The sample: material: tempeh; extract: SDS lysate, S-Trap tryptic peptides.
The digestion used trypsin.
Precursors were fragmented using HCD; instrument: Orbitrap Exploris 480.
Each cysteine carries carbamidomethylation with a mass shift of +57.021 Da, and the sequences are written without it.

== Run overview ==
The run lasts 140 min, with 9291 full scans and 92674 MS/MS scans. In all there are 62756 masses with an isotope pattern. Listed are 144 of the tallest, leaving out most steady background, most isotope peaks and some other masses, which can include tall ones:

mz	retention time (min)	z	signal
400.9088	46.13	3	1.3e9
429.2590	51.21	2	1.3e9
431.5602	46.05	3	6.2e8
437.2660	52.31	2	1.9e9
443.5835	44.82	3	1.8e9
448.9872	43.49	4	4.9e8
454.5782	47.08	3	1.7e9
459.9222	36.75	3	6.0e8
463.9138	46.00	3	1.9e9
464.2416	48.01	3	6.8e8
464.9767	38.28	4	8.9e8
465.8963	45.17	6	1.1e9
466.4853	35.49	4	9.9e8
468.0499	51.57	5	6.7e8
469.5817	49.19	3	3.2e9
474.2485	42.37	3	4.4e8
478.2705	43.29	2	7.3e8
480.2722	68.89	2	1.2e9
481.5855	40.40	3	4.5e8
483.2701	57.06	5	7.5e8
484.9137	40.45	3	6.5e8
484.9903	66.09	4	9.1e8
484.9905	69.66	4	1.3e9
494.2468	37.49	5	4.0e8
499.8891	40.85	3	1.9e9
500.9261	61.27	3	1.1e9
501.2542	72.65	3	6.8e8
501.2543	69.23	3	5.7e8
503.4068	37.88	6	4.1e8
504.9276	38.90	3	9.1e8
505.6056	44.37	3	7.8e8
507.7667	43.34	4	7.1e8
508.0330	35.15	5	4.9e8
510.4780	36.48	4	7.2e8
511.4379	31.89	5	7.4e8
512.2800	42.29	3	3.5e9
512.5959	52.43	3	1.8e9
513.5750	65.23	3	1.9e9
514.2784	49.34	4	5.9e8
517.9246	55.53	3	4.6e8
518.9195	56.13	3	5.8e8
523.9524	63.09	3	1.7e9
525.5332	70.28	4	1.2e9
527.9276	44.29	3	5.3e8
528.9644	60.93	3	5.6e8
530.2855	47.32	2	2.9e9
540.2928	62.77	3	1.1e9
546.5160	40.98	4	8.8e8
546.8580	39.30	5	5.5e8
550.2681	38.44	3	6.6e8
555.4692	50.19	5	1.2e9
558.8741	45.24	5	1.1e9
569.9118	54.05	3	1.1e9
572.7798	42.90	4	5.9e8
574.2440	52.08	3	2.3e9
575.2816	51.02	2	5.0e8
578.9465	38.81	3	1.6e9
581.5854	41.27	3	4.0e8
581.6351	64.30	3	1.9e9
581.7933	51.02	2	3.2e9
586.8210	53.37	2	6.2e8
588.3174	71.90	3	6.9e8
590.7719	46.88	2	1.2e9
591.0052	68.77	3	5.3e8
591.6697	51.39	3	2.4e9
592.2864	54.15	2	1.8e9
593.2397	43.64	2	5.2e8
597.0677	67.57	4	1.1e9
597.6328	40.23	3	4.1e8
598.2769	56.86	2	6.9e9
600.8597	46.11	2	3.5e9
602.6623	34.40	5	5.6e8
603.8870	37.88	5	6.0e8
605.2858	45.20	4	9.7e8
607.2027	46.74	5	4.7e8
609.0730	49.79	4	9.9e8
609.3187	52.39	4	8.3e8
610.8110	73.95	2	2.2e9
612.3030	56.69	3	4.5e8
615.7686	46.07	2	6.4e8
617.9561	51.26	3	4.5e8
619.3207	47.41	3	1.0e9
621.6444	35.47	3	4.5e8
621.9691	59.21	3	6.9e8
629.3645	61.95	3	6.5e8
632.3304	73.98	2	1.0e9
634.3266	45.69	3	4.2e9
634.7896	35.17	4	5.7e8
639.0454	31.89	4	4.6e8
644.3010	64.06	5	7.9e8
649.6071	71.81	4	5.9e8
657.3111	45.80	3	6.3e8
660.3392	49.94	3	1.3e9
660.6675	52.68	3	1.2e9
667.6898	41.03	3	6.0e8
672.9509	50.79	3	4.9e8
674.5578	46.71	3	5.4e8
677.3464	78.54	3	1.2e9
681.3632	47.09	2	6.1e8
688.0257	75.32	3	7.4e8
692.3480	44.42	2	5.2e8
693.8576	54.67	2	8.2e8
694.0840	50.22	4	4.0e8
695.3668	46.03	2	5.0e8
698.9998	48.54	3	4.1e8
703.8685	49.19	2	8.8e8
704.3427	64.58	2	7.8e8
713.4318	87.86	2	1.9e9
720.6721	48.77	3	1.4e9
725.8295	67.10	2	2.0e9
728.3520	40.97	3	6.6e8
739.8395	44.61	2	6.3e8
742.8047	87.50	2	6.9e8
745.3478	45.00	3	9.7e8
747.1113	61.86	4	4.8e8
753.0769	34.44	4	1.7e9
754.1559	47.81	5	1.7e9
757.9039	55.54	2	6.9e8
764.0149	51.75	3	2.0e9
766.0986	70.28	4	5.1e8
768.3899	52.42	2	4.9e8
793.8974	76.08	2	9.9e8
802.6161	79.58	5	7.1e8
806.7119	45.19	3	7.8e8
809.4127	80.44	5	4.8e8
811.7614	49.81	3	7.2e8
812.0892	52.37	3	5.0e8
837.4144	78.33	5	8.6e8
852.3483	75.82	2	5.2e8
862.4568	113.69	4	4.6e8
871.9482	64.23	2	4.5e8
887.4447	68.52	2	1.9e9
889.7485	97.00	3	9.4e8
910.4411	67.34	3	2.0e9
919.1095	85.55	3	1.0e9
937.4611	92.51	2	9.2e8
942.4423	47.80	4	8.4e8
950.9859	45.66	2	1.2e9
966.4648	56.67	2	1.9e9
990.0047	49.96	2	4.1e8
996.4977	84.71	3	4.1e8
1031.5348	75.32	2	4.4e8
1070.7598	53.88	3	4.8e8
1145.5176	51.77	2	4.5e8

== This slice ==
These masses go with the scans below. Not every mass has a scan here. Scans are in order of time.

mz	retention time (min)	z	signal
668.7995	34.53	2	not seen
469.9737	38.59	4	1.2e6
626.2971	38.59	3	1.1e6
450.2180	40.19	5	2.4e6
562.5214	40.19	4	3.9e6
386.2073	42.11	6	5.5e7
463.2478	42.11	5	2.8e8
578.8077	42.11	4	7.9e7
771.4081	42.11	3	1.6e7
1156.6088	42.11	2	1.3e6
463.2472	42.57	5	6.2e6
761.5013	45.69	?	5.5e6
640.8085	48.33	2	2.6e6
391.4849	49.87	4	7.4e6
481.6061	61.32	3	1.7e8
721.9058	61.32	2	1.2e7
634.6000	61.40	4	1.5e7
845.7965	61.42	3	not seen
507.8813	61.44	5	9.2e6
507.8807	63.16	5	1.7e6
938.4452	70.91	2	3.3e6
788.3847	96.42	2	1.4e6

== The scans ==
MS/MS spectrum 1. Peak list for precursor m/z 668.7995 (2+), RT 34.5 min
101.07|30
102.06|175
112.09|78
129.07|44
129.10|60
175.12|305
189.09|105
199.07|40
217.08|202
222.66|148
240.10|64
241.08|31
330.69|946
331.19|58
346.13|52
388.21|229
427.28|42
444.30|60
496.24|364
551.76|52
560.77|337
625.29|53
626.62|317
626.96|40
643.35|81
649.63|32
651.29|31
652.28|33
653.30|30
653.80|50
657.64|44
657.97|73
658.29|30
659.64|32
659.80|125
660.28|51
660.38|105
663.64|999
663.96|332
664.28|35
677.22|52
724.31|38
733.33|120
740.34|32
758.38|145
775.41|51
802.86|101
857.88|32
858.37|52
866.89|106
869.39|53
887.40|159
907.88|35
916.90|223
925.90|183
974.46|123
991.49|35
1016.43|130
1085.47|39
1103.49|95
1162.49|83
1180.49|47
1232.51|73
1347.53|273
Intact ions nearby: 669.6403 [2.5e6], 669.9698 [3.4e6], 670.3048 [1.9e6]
Best match: SEESEDSELRR
P(correct): 99%
Peak annotations:
ion	m/z
y1	175.12
y3	444.30
y5	660.38
y5 2+	330.69
y6	775.41
y6 2+	388.21
y8	991.49
y8 2+	496.24
y9 2+	560.77
y10 2+	625.29
b2	217.08
b3	346.13
b6	677.22
b10	1162.49
y3-NH3	427.28
y5-NH3	643.35
y6-NH3	758.38
y8-NH3	974.46
y9-H2O 2+	551.76
b2-H2O	199.07
a2	189.09
precursor-H2O 2+	659.80
E immonium	102.06
R-NH3 immonium	112.09

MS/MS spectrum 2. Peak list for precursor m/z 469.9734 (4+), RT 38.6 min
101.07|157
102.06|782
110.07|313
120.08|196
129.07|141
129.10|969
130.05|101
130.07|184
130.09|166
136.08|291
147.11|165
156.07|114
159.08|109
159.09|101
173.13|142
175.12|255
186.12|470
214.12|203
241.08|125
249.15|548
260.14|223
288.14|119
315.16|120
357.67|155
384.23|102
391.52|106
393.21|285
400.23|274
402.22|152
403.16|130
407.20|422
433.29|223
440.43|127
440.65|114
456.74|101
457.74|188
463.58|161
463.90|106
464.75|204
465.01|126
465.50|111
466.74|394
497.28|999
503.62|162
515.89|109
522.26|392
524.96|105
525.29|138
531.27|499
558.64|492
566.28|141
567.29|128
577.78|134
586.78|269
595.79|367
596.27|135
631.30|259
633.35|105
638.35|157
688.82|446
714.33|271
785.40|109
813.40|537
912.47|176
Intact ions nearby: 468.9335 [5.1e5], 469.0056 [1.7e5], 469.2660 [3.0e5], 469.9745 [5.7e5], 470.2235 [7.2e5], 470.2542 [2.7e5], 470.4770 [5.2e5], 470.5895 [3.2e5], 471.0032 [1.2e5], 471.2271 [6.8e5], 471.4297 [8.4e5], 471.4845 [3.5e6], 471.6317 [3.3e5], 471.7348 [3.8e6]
Best match: NVTWDAEEEEENKKR
P(correct): 99%
Peak annotations:
ion	m/z
y1	175.12
y6 2+	402.22
y7 2+	466.74
y8 2+	531.27
y9 2+	595.79
y10 2+	631.30
y11 2+	688.82
b2	214.12
b3	315.16
y7-H2O 2+	457.74
y8-H2O 2+	522.26
y9-H2O 2+	586.78
a2	186.12
E immonium	102.06
W immonium	159.09

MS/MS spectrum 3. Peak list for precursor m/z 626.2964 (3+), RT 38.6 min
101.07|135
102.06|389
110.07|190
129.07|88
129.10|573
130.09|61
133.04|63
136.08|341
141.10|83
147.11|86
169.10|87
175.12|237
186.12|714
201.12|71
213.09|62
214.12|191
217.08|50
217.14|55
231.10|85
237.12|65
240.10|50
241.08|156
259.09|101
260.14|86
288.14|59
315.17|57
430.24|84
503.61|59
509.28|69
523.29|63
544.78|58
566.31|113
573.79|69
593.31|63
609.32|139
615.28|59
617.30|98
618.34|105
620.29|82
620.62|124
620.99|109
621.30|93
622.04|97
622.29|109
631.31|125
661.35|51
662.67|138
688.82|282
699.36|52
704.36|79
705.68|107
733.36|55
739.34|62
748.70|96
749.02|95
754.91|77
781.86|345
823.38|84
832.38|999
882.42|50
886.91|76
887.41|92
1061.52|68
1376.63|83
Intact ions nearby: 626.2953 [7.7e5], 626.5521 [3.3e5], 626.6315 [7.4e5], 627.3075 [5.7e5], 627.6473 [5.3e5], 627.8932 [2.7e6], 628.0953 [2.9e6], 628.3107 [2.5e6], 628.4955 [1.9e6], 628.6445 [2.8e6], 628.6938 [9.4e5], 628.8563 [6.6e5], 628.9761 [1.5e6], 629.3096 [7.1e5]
Same neutral mass as scan 2, in a different charge state and at about the same time. Recurring here: scan 2's b2, b3, y1, y10 2+ and y11 2+.
Best match: NVTWDAEEEEENKKR
P(correct): 90%
Peak annotations:
ion	m/z
y1	175.12
y8	1061.52
y10 2+	631.31
y11	1376.63
y11 2+	688.82
y12 2+	781.86
y13 2+	832.38
b2	214.12
b3	315.17
y13-H2O 2+	823.38
a2	186.12
precursor-H2O 3+	620.29
precursor-NH3 3+	620.62
internal VT	201.12
internal EE-CO	231.10
internal EE-H2O	241.08
internal EE	259.09
internal TW-CO	260.14
internal TW	288.14
E immonium	102.06

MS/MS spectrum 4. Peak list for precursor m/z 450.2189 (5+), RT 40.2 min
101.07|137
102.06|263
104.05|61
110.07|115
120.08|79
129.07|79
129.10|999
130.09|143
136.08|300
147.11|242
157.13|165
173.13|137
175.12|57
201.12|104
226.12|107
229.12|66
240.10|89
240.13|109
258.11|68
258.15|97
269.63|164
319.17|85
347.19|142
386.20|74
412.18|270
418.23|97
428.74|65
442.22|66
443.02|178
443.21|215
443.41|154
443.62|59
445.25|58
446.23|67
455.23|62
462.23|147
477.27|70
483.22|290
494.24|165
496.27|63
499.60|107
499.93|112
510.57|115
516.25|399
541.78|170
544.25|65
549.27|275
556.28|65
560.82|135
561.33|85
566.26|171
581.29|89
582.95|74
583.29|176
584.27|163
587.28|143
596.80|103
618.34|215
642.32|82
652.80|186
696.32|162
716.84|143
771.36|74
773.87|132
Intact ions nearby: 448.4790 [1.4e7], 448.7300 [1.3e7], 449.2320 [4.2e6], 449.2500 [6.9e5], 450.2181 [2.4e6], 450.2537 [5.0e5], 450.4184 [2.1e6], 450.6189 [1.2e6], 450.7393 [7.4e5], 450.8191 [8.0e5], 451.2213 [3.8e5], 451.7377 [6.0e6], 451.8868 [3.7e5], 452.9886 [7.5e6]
Best match: EGKDATVNKMGEYKDYAAEK
P(correct): 99%
Peak annotations:
ion	m/z
y1	147.11
y3	347.19
y4	418.23
y5	581.29
y6	696.32
y8 2+	494.24
y10 2+	587.28
y11 2+	652.80
y12 2+	716.84
y13 2+	773.87
y13 3+	516.25
y14 3+	549.27
y15 3+	582.95
y1-H2O	129.10
y1-NH3	130.09
y2-H2O	258.15
b4-H2O	412.18
b5-H2O	483.22
b6-H2O	584.27
a1	102.06
internal TV-CO	173.13
internal TV	201.12
M immonium	104.05
Y immonium	136.08

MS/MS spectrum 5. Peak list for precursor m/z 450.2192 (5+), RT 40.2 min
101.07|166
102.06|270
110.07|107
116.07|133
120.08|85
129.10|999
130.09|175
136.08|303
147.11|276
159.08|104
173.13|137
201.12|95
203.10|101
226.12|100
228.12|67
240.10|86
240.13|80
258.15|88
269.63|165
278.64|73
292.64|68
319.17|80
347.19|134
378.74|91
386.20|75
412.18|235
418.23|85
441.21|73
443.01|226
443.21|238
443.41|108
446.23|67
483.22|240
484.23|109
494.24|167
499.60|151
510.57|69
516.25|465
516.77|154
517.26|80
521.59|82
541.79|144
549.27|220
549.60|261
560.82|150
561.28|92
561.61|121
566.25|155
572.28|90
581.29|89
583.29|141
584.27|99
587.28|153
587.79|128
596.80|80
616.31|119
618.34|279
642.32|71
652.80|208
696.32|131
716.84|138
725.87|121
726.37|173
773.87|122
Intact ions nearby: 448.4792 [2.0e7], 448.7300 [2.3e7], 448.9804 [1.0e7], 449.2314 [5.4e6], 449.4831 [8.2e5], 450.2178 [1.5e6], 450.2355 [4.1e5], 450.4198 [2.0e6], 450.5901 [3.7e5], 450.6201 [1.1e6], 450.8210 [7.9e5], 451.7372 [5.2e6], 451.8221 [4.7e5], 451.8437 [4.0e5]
Same precursor as scan 4 and at about the same time. Recurring here: that scan's y6, y8 2+, y10 2+, y11 2+, y12 2+, y13 2+, y13 3+ and y14 3+.
Best match: EGKDATVNKMGEYKDYAAEK
P(correct): 99%
Peak annotations:
ion	m/z
y1	147.11
y3	347.19
y4	418.23
y5	581.29
y6	696.32
y8 2+	494.24
y10 2+	587.28
y11 2+	652.80
y12 2+	716.84
y13 2+	773.87
y13 3+	516.25
y14 3+	549.27
y1-H2O	129.10
y1-NH3	130.09
y2-H2O	258.15
b4-H2O	412.18
b5-H2O	483.22
b6-H2O	584.27
b6-H2O 2+	292.64
a1	102.06
a2	159.08
Y immonium	136.08
y14 3+ 13C	549.60

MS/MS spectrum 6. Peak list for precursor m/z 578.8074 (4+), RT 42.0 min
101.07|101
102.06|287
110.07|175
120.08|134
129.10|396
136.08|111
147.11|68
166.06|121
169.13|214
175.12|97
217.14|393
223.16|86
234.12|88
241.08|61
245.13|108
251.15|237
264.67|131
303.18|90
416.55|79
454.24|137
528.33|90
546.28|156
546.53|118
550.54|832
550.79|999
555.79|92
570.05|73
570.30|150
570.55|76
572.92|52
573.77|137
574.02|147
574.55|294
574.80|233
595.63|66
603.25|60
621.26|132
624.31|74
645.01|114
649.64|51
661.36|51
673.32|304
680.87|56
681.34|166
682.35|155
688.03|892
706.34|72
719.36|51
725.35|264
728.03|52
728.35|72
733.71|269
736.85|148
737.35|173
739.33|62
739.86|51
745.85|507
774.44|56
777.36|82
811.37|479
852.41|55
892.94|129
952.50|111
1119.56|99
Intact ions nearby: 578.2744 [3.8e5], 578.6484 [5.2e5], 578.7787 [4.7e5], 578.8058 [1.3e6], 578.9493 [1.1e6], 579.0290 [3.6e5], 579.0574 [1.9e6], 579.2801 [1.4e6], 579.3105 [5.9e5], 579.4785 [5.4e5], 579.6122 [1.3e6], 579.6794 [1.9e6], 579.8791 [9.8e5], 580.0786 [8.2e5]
Best match: LHENIARPSRADFYNPKAGR
P(correct): 90%
Peak annotations:
ion	m/z
y1	175.12
y3	303.18
y5	528.33
y5 2+	264.67
y8	952.50
y17 3+	645.01
y18 3+	688.03
y19 3+	733.71
y19 4+	550.54
b2	251.15
b12 3+	454.24
b15 2+	892.94
b15 3+	595.63
y12-H2O 2+	682.35
a2	223.16
precursor-NH3 4+	574.55
E immonium	102.06
H immonium	110.07
F immonium	120.08
Y immonium	136.08
y19 4+ 13C	550.79
precursor-NH3 4+ 13C	574.80

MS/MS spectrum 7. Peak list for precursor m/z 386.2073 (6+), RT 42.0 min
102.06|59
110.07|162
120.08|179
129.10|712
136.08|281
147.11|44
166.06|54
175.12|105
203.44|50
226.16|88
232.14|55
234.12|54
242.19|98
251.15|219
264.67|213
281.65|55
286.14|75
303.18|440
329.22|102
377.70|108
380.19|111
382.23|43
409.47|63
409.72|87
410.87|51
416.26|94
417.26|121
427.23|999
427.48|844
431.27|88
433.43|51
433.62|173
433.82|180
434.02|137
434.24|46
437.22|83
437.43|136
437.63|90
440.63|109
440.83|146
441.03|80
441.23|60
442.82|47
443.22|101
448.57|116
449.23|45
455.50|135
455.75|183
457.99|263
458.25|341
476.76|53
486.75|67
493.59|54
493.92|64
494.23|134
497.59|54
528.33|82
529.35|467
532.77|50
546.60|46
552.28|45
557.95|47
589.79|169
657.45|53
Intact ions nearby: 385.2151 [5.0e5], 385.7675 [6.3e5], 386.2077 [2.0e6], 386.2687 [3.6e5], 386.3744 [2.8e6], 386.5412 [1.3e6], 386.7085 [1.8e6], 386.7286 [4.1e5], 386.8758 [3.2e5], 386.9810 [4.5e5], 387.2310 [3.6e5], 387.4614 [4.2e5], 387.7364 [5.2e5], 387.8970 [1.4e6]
Same neutral mass as scan 6, in a different charge state and at about the same time. Shared peaks include that scan's b2, y1, y3, y5 and y5 2+.
Best match: LHENIARPSRADFYNPKAGR
P(correct): 99%
Peak annotations:
ion	m/z
y1	175.12
y2	232.14
y3	303.18
y4	431.27
y5	528.33
y5 2+	264.67
y8 2+	476.76
y13 3+	493.59
b2	251.15
b3	380.19
b4	494.23
E immonium	102.06
H immonium	110.07
F immonium	120.08
Y immonium	136.08
y13 3+ 13C	493.92

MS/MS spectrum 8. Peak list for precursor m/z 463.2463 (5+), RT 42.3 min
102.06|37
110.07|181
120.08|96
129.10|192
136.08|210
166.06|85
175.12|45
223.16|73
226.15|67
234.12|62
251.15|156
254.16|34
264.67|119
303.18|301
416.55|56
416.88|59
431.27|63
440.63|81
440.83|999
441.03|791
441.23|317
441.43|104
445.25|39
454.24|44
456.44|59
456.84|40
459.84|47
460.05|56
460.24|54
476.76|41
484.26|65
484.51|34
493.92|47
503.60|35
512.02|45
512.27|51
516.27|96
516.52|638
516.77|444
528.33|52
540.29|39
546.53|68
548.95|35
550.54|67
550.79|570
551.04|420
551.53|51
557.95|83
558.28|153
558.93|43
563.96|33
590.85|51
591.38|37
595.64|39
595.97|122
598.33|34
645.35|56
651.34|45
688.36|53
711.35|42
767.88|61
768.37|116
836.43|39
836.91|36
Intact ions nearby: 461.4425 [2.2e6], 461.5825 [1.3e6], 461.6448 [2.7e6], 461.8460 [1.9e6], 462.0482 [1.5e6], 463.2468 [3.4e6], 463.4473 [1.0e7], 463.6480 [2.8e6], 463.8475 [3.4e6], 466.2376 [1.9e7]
Same neutral mass as scan 7, in a different charge state and at about the same time. The peaks in common include that scan's b2, y1, y3, y4, y5, y5 2+ and y8 2+.
Best match: LHENIARPSRADFYNPKAGR
P(correct): 90%
Peak annotations:
ion	m/z
y1	175.12
y3	303.18
y4	431.27
y5	528.33
y5 2+	264.67
y8 2+	476.76
y19 5+	440.63
b2	251.15
b12 3+	454.24
b15 3+	595.64
a2	223.16
precursor-NH3 5+	459.84
E immonium	102.06
H immonium	110.07
F immonium	120.08
Y immonium	136.08
precursor-NH3 5+ 13C	460.05

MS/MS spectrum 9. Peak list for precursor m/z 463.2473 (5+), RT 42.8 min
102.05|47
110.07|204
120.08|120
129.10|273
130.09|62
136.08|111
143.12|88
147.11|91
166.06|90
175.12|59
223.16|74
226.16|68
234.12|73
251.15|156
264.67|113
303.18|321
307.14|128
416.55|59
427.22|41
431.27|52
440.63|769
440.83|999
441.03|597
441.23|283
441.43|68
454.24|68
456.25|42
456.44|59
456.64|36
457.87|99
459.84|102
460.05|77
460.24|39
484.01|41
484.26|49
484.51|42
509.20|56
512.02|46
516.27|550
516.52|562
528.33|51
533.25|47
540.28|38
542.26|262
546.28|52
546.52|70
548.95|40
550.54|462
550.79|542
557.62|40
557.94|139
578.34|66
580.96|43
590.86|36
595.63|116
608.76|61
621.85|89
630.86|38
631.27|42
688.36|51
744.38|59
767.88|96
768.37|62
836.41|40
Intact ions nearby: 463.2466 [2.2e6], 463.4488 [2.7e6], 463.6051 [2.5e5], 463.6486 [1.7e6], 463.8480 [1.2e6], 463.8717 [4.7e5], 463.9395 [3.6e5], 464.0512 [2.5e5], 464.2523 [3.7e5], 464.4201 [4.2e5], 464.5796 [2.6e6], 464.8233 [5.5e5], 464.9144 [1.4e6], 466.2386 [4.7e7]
Same neutral mass as scan 7, at another charge. Recurring here: scan 7's b2, y1, y3, y4, y5 and y5 2+.
Best match: LHENIARPSRADFYNPKAGR
P(correct): 90%
Peak annotations:
ion	m/z
y1	175.12
y3	303.18
y4	431.27
y5	528.33
y5 2+	264.67
y19 5+	440.63
b2	251.15
b12 3+	454.24
b14 3+	557.62
b15 3+	595.63
a2	223.16
precursor-NH3 5+	459.84
E immonium	102.05
H immonium	110.07
F immonium	120.08
Y immonium	136.08
y19 5+ 13C	440.83
y19 5+ 13C2	441.03
y19 5+ 13C3	441.23

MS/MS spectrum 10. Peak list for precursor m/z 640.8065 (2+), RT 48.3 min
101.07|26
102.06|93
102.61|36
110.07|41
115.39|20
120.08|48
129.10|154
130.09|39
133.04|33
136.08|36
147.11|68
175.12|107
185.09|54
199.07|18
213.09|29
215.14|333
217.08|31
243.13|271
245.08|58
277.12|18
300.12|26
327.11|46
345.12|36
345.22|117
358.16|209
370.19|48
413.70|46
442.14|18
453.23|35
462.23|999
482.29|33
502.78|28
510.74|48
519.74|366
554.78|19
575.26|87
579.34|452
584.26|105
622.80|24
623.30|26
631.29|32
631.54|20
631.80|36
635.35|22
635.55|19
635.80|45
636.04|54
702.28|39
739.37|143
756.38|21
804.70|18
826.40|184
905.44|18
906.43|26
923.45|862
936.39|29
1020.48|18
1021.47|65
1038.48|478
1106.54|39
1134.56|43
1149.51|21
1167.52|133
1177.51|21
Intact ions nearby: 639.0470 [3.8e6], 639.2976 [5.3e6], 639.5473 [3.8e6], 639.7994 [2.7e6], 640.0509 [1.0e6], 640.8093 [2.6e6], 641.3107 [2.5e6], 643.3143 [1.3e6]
Best match: IEDPSCPHGIR
P(correct): 99%
Peak annotations:
ion	m/z
y1	175.12
y3	345.22
y4	482.29
y5	579.34
y6	739.37
y6 2+	370.19
y7	826.40
y7 2+	413.70
y8	923.45
y8 2+	462.23
y9	1038.48
y9 2+	519.74
y10	1167.52
y10 2+	584.26
b2	243.13
b3	358.16
b6	702.28
b8	936.39
y8-H2O	905.44
y8-NH3	906.43
y8-H2O 2+	453.23
y9-H2O 2+	510.74
y10-H2O	1149.51
y10-H2O 2+	575.26
a2	215.14
precursor-H2O 2+	631.80
internal PS	185.09
internal DP	213.09
internal ED-CO	217.08
internal ED	245.08
internal DPS	300.12
internal PSC-H2O	327.11
internal PSC	345.12
E immonium	102.06
H immonium	110.07
C(cam) immonium	133.04

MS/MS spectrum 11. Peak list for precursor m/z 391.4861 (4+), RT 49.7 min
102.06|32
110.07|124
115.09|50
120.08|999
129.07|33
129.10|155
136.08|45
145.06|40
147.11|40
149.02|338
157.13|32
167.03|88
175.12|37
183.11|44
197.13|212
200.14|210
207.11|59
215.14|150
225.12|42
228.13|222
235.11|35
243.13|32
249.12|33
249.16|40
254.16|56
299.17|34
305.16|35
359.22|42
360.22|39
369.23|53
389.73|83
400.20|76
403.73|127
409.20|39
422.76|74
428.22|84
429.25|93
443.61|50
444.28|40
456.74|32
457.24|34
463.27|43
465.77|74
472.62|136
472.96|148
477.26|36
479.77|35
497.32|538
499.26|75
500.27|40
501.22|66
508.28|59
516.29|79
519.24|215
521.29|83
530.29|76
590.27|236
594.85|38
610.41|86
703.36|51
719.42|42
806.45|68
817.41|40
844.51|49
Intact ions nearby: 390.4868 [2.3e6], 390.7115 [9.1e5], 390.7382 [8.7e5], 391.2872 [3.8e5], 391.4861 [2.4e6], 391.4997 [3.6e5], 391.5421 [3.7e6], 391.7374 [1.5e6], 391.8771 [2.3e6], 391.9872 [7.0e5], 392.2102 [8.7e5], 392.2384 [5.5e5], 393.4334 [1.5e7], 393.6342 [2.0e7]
Best match: FSGSVKLPHIPRPK
P(correct): 90%
Peak annotations:
ion	m/z
y1	147.11
y4	497.32
y4 2+	249.16
y5	610.41
y7	844.51
y7 2+	422.76
y12 3+	443.61
y13 3+	472.62
b7	719.42
b9 2+	477.26
y1-H2O	129.10
a2	207.11
H immonium	110.07
F immonium	120.08
y13 3+ 13C	472.96

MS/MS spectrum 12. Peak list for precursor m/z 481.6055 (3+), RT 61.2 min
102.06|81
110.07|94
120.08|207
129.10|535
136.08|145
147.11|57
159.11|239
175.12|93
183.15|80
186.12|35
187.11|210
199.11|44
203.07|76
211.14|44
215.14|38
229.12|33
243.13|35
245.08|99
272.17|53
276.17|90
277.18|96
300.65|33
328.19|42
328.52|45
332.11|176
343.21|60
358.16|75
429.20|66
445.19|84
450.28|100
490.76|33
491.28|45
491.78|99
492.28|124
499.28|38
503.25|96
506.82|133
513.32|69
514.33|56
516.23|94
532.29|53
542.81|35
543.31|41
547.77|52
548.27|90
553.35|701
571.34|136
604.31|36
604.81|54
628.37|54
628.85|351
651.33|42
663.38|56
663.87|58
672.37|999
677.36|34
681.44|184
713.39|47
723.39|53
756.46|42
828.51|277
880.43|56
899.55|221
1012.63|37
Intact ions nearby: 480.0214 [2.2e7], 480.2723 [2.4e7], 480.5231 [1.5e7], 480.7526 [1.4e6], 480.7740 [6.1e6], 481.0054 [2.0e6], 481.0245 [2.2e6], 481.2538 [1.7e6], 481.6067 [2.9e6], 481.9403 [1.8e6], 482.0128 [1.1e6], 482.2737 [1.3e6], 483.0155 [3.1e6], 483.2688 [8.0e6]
Best match: VSDELAFKPIAPR
P(correct): 99%
Peak annotations:
ion	m/z
y1	175.12
y2	272.17
y3	343.21
y5	553.35
y5 2+	277.18
y6	681.44
y7	828.51
y8	899.55
y8 2+	450.28
y9	1012.63
y9 2+	506.82
y10 2+	571.34
y11 2+	628.85
y12 2+	672.37
b2	187.11
a2	159.11
internal PI-CO	183.15
internal SD	203.07
internal PI	211.14
internal EL-CO	215.14
internal EL	243.13
internal DE	245.08
internal FK	276.17
internal SDE	332.11
internal DEL	358.16
internal DELA	429.20
internal SDEL	445.19
E immonium	102.06
F immonium	120.08

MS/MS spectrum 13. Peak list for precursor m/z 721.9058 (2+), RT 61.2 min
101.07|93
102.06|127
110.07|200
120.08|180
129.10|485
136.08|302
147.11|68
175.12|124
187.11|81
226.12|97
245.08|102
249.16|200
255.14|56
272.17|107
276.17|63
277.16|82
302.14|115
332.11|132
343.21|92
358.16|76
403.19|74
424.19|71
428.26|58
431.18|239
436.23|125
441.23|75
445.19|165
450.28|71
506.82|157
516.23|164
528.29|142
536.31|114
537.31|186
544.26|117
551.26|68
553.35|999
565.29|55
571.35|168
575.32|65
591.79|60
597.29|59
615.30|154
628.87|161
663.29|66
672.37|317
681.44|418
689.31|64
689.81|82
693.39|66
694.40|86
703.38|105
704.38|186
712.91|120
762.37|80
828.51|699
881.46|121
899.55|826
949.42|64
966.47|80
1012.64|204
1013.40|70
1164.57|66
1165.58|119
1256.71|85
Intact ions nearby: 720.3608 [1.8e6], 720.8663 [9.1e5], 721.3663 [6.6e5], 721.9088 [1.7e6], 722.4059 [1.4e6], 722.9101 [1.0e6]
The same neutral mass as scan 12, in a different charge state and at about the same time. Shared peaks include scan 12's y6, y7, y8, y8 2+, y9, y9 2+, y10 2+ and y12 2+.
Best match: VSDELAFKPIAPR
P(correct): 99%
Peak annotations:
ion	m/z
y1	175.12
y2	272.17
y3	343.21
y5	553.35
y6	681.44
y7	828.51
y8	899.55
y8 2+	450.28
y9	1012.64
y9 2+	506.82
y10 2+	571.35
y11	1256.71
y12 2+	672.37
b2	187.11
b3	302.14
b4	431.18
b5	544.26
b6	615.30
b7	762.37
y2-NH3	255.14
b6-H2O	597.29
internal DE	245.08
internal FK	276.17
internal SDE	332.11
internal DEL	358.16
internal SDEL	445.19
E immonium	102.06
F immonium	120.08

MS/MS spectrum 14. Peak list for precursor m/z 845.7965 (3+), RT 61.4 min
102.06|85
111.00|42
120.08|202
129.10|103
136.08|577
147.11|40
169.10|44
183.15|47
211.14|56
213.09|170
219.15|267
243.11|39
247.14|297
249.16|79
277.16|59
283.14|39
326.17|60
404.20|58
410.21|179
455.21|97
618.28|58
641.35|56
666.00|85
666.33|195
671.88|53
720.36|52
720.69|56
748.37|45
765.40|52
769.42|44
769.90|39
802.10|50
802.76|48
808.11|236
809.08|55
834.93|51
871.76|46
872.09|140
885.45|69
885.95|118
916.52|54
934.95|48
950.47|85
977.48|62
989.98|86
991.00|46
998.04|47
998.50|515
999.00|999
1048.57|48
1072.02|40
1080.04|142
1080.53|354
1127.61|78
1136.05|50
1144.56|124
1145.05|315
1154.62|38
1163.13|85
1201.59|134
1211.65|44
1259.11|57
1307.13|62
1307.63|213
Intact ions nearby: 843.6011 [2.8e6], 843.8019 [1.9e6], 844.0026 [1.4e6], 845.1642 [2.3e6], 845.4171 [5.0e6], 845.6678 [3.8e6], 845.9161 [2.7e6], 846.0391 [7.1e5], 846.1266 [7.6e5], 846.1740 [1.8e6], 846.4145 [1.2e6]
Best match: IPAGTTYYLVNPHDHQNLKIIK
P(correct): 90%
Peak annotations:
ion	m/z
y1	147.11
y11 2+	671.88
y15 2+	916.52
y16 2+	998.04
y17 2+	1048.57
y19 2+	1127.61
y20 2+	1163.13
y21 2+	1211.65
y21 3+	808.11
b2	211.14
y1-H2O	129.10
y20-NH3 2+	1154.62
a2	183.15
Y immonium	136.08

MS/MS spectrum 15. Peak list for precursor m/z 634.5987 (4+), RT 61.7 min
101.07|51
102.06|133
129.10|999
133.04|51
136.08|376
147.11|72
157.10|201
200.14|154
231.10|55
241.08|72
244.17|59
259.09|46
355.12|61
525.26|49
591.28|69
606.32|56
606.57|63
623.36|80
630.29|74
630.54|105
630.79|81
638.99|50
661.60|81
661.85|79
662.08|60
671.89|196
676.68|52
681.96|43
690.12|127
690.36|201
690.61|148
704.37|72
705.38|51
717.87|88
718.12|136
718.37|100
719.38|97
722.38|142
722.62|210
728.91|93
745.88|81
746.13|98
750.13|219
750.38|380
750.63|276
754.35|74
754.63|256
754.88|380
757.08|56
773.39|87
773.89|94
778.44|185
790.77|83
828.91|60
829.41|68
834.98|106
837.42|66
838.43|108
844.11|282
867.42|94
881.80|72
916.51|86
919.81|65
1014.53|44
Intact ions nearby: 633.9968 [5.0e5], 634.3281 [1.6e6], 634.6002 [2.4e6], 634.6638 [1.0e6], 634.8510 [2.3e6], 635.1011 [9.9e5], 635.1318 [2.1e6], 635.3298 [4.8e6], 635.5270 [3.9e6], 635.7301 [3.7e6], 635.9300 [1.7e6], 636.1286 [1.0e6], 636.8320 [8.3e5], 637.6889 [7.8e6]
The same neutral mass as scan 14, at another charge and at about the same time. Recurring here: that scan's y1, y11 2+ and y15 2+.
Best match: IPAGTTYYLVNPHDHQNLKIIK
P(correct): 90%
Peak annotations:
ion	m/z
y1	147.11
y10 2+	623.36
y11 2+	671.89
y12 2+	728.91
y13 2+	778.44
y14 2+	834.98
y15 2+	916.51
b7	704.37
b8	867.42
y1-H2O	129.10
Q immonium	101.07
Y immonium	136.08

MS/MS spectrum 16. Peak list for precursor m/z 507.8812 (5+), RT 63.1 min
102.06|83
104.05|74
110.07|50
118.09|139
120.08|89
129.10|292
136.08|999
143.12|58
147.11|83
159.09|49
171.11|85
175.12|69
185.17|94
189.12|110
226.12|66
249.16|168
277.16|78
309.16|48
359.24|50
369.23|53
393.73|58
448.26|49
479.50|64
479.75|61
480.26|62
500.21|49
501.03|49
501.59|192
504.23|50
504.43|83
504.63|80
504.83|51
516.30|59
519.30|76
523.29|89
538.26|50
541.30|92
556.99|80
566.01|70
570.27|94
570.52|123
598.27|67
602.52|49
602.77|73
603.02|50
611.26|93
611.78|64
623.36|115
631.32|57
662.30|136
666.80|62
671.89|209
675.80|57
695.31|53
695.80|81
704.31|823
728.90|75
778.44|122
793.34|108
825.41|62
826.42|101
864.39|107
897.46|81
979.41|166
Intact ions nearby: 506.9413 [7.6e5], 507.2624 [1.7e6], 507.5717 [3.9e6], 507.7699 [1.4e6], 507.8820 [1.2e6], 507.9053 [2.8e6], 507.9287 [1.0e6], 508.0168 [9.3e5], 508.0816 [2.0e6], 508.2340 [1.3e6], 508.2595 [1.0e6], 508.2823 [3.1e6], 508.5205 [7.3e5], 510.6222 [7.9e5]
The same neutral mass as scan 15, in a different charge state. Shared peaks include that scan's y1, y10 2+, y11 2+, y12 2+ and y13 2+.
Best match: IPAGTTYYLVNPHDHQNLKIIK
P(correct): 90%
Peak annotations:
ion	m/z
y1	147.11
y10 2+	623.36
y11 2+	671.89
y11 3+	448.26
y12 2+	728.90
y13 2+	778.44
y13 3+	519.30
y14 3+	556.99
b6	541.30
y1-H2O	129.10
b6-H2O	523.29
internal PAG	226.12
H immonium	110.07
Y immonium	136.08

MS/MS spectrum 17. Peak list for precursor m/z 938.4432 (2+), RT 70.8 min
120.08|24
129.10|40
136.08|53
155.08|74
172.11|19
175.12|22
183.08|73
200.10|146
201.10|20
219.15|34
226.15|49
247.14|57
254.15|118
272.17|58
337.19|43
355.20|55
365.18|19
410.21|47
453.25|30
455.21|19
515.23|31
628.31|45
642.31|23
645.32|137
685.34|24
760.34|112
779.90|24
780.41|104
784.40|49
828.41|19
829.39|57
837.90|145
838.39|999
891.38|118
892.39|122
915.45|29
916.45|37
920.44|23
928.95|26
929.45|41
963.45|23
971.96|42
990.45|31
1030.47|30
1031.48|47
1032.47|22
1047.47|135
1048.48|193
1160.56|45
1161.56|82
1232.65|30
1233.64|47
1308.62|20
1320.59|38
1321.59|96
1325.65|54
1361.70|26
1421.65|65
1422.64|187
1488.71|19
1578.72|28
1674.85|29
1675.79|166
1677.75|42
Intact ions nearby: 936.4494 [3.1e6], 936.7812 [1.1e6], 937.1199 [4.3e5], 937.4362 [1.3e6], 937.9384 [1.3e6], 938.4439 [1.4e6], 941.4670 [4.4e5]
Best match: KEPAANAVSDNVEDSSNK with an M+1 precursor
P(correct): 45%
Other possibilities: DEPISSGTVGSGEWLEGR (5%)
Peak annotations for the first candidate:
ion	m/z
y8	892.39
b3	355.20
b13	1325.65
y1-H2O	129.10
y7-H2O	760.34
b3-H2O	337.19
b13-NH3	1308.62
b14-H2O	1422.64
precursor-H2O 2+	928.95
precursor-H2O 2+ 13C	929.45

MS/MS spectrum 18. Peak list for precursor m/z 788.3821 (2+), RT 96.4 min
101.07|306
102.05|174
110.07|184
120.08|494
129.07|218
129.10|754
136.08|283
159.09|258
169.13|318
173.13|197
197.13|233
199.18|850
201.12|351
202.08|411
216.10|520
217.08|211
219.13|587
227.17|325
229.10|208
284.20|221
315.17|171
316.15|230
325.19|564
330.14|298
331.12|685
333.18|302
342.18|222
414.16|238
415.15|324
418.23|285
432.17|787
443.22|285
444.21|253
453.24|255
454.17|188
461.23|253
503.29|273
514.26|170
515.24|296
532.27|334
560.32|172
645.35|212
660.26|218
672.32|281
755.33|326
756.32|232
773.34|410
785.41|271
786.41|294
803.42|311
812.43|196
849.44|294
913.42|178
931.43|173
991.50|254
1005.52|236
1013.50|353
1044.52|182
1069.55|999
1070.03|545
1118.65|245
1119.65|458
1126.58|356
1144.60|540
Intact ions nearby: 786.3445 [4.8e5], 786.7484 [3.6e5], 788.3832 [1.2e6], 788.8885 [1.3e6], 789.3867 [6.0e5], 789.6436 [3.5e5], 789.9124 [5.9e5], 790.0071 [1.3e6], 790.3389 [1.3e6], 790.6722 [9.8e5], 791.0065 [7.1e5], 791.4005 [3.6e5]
Best match: TNDTPMIGTLAGANSL
P(correct): 90%
Peak annotations:
ion	m/z
y2	219.13
y3	333.18
y5	461.23
y6	532.27
y7	645.35
y9	803.42
y12	1144.60
b2	216.10
b3	331.12
b4	432.17
b6	660.26
b7	773.34
y2-H2O	201.12
y3-H2O	315.17
y3-NH3	316.15
y5-H2O	443.22
y5-NH3	444.21
y6-H2O	514.26
y6-NH3	515.24
y9-H2O	785.41
y9-NH3	786.41
y12-H2O	1126.58
b4-H2O	414.16
b4-NH3	415.15
b7-H2O	755.33
b7-NH3	756.32
internal AG-CO	101.07
internal AG	129.07
internal NS	202.08
internal DT	217.08
internal GANS	330.14
internal PMI	342.18

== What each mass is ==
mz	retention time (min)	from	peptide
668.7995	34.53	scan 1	SEESEDSELRR
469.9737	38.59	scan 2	NVTWDAEEEEENKKR
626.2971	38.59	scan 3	NVTWDAEEEEENKKR
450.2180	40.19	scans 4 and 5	EGKDATVNKMGEYKDYAAEK
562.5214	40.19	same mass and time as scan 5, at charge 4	EGKDATVNKMGEYKDYAAEK
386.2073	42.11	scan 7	LHENIARPSRADFYNPKAGR
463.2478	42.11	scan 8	LHENIARPSRADFYNPKAGR
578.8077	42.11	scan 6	LHENIARPSRADFYNPKAGR
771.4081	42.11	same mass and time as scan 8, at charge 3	LHENIARPSRADFYNPKAGR
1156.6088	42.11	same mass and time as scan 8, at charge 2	LHENIARPSRADFYNPKAGR
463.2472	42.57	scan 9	LHENIARPSRADFYNPKAGR
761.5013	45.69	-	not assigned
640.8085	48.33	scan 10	IEDPSCPHGIR
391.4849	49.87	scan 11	FSGSVKLPHIPRPK
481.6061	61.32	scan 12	VSDELAFKPIAPR
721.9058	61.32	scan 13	VSDELAFKPIAPR
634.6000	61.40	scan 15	IPAGTTYYLVNPHDHQNLKIIK
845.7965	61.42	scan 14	IPAGTTYYLVNPHDHQNLKIIK
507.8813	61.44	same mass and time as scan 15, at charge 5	IPAGTTYYLVNPHDHQNLKIIK
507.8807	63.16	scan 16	IPAGTTYYLVNPHDHQNLKIIK
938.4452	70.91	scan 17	KEPAANAVSDNVEDSSNK with an M+1 precursor (only a guess)
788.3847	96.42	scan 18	TNDTPMIGTLAGANSL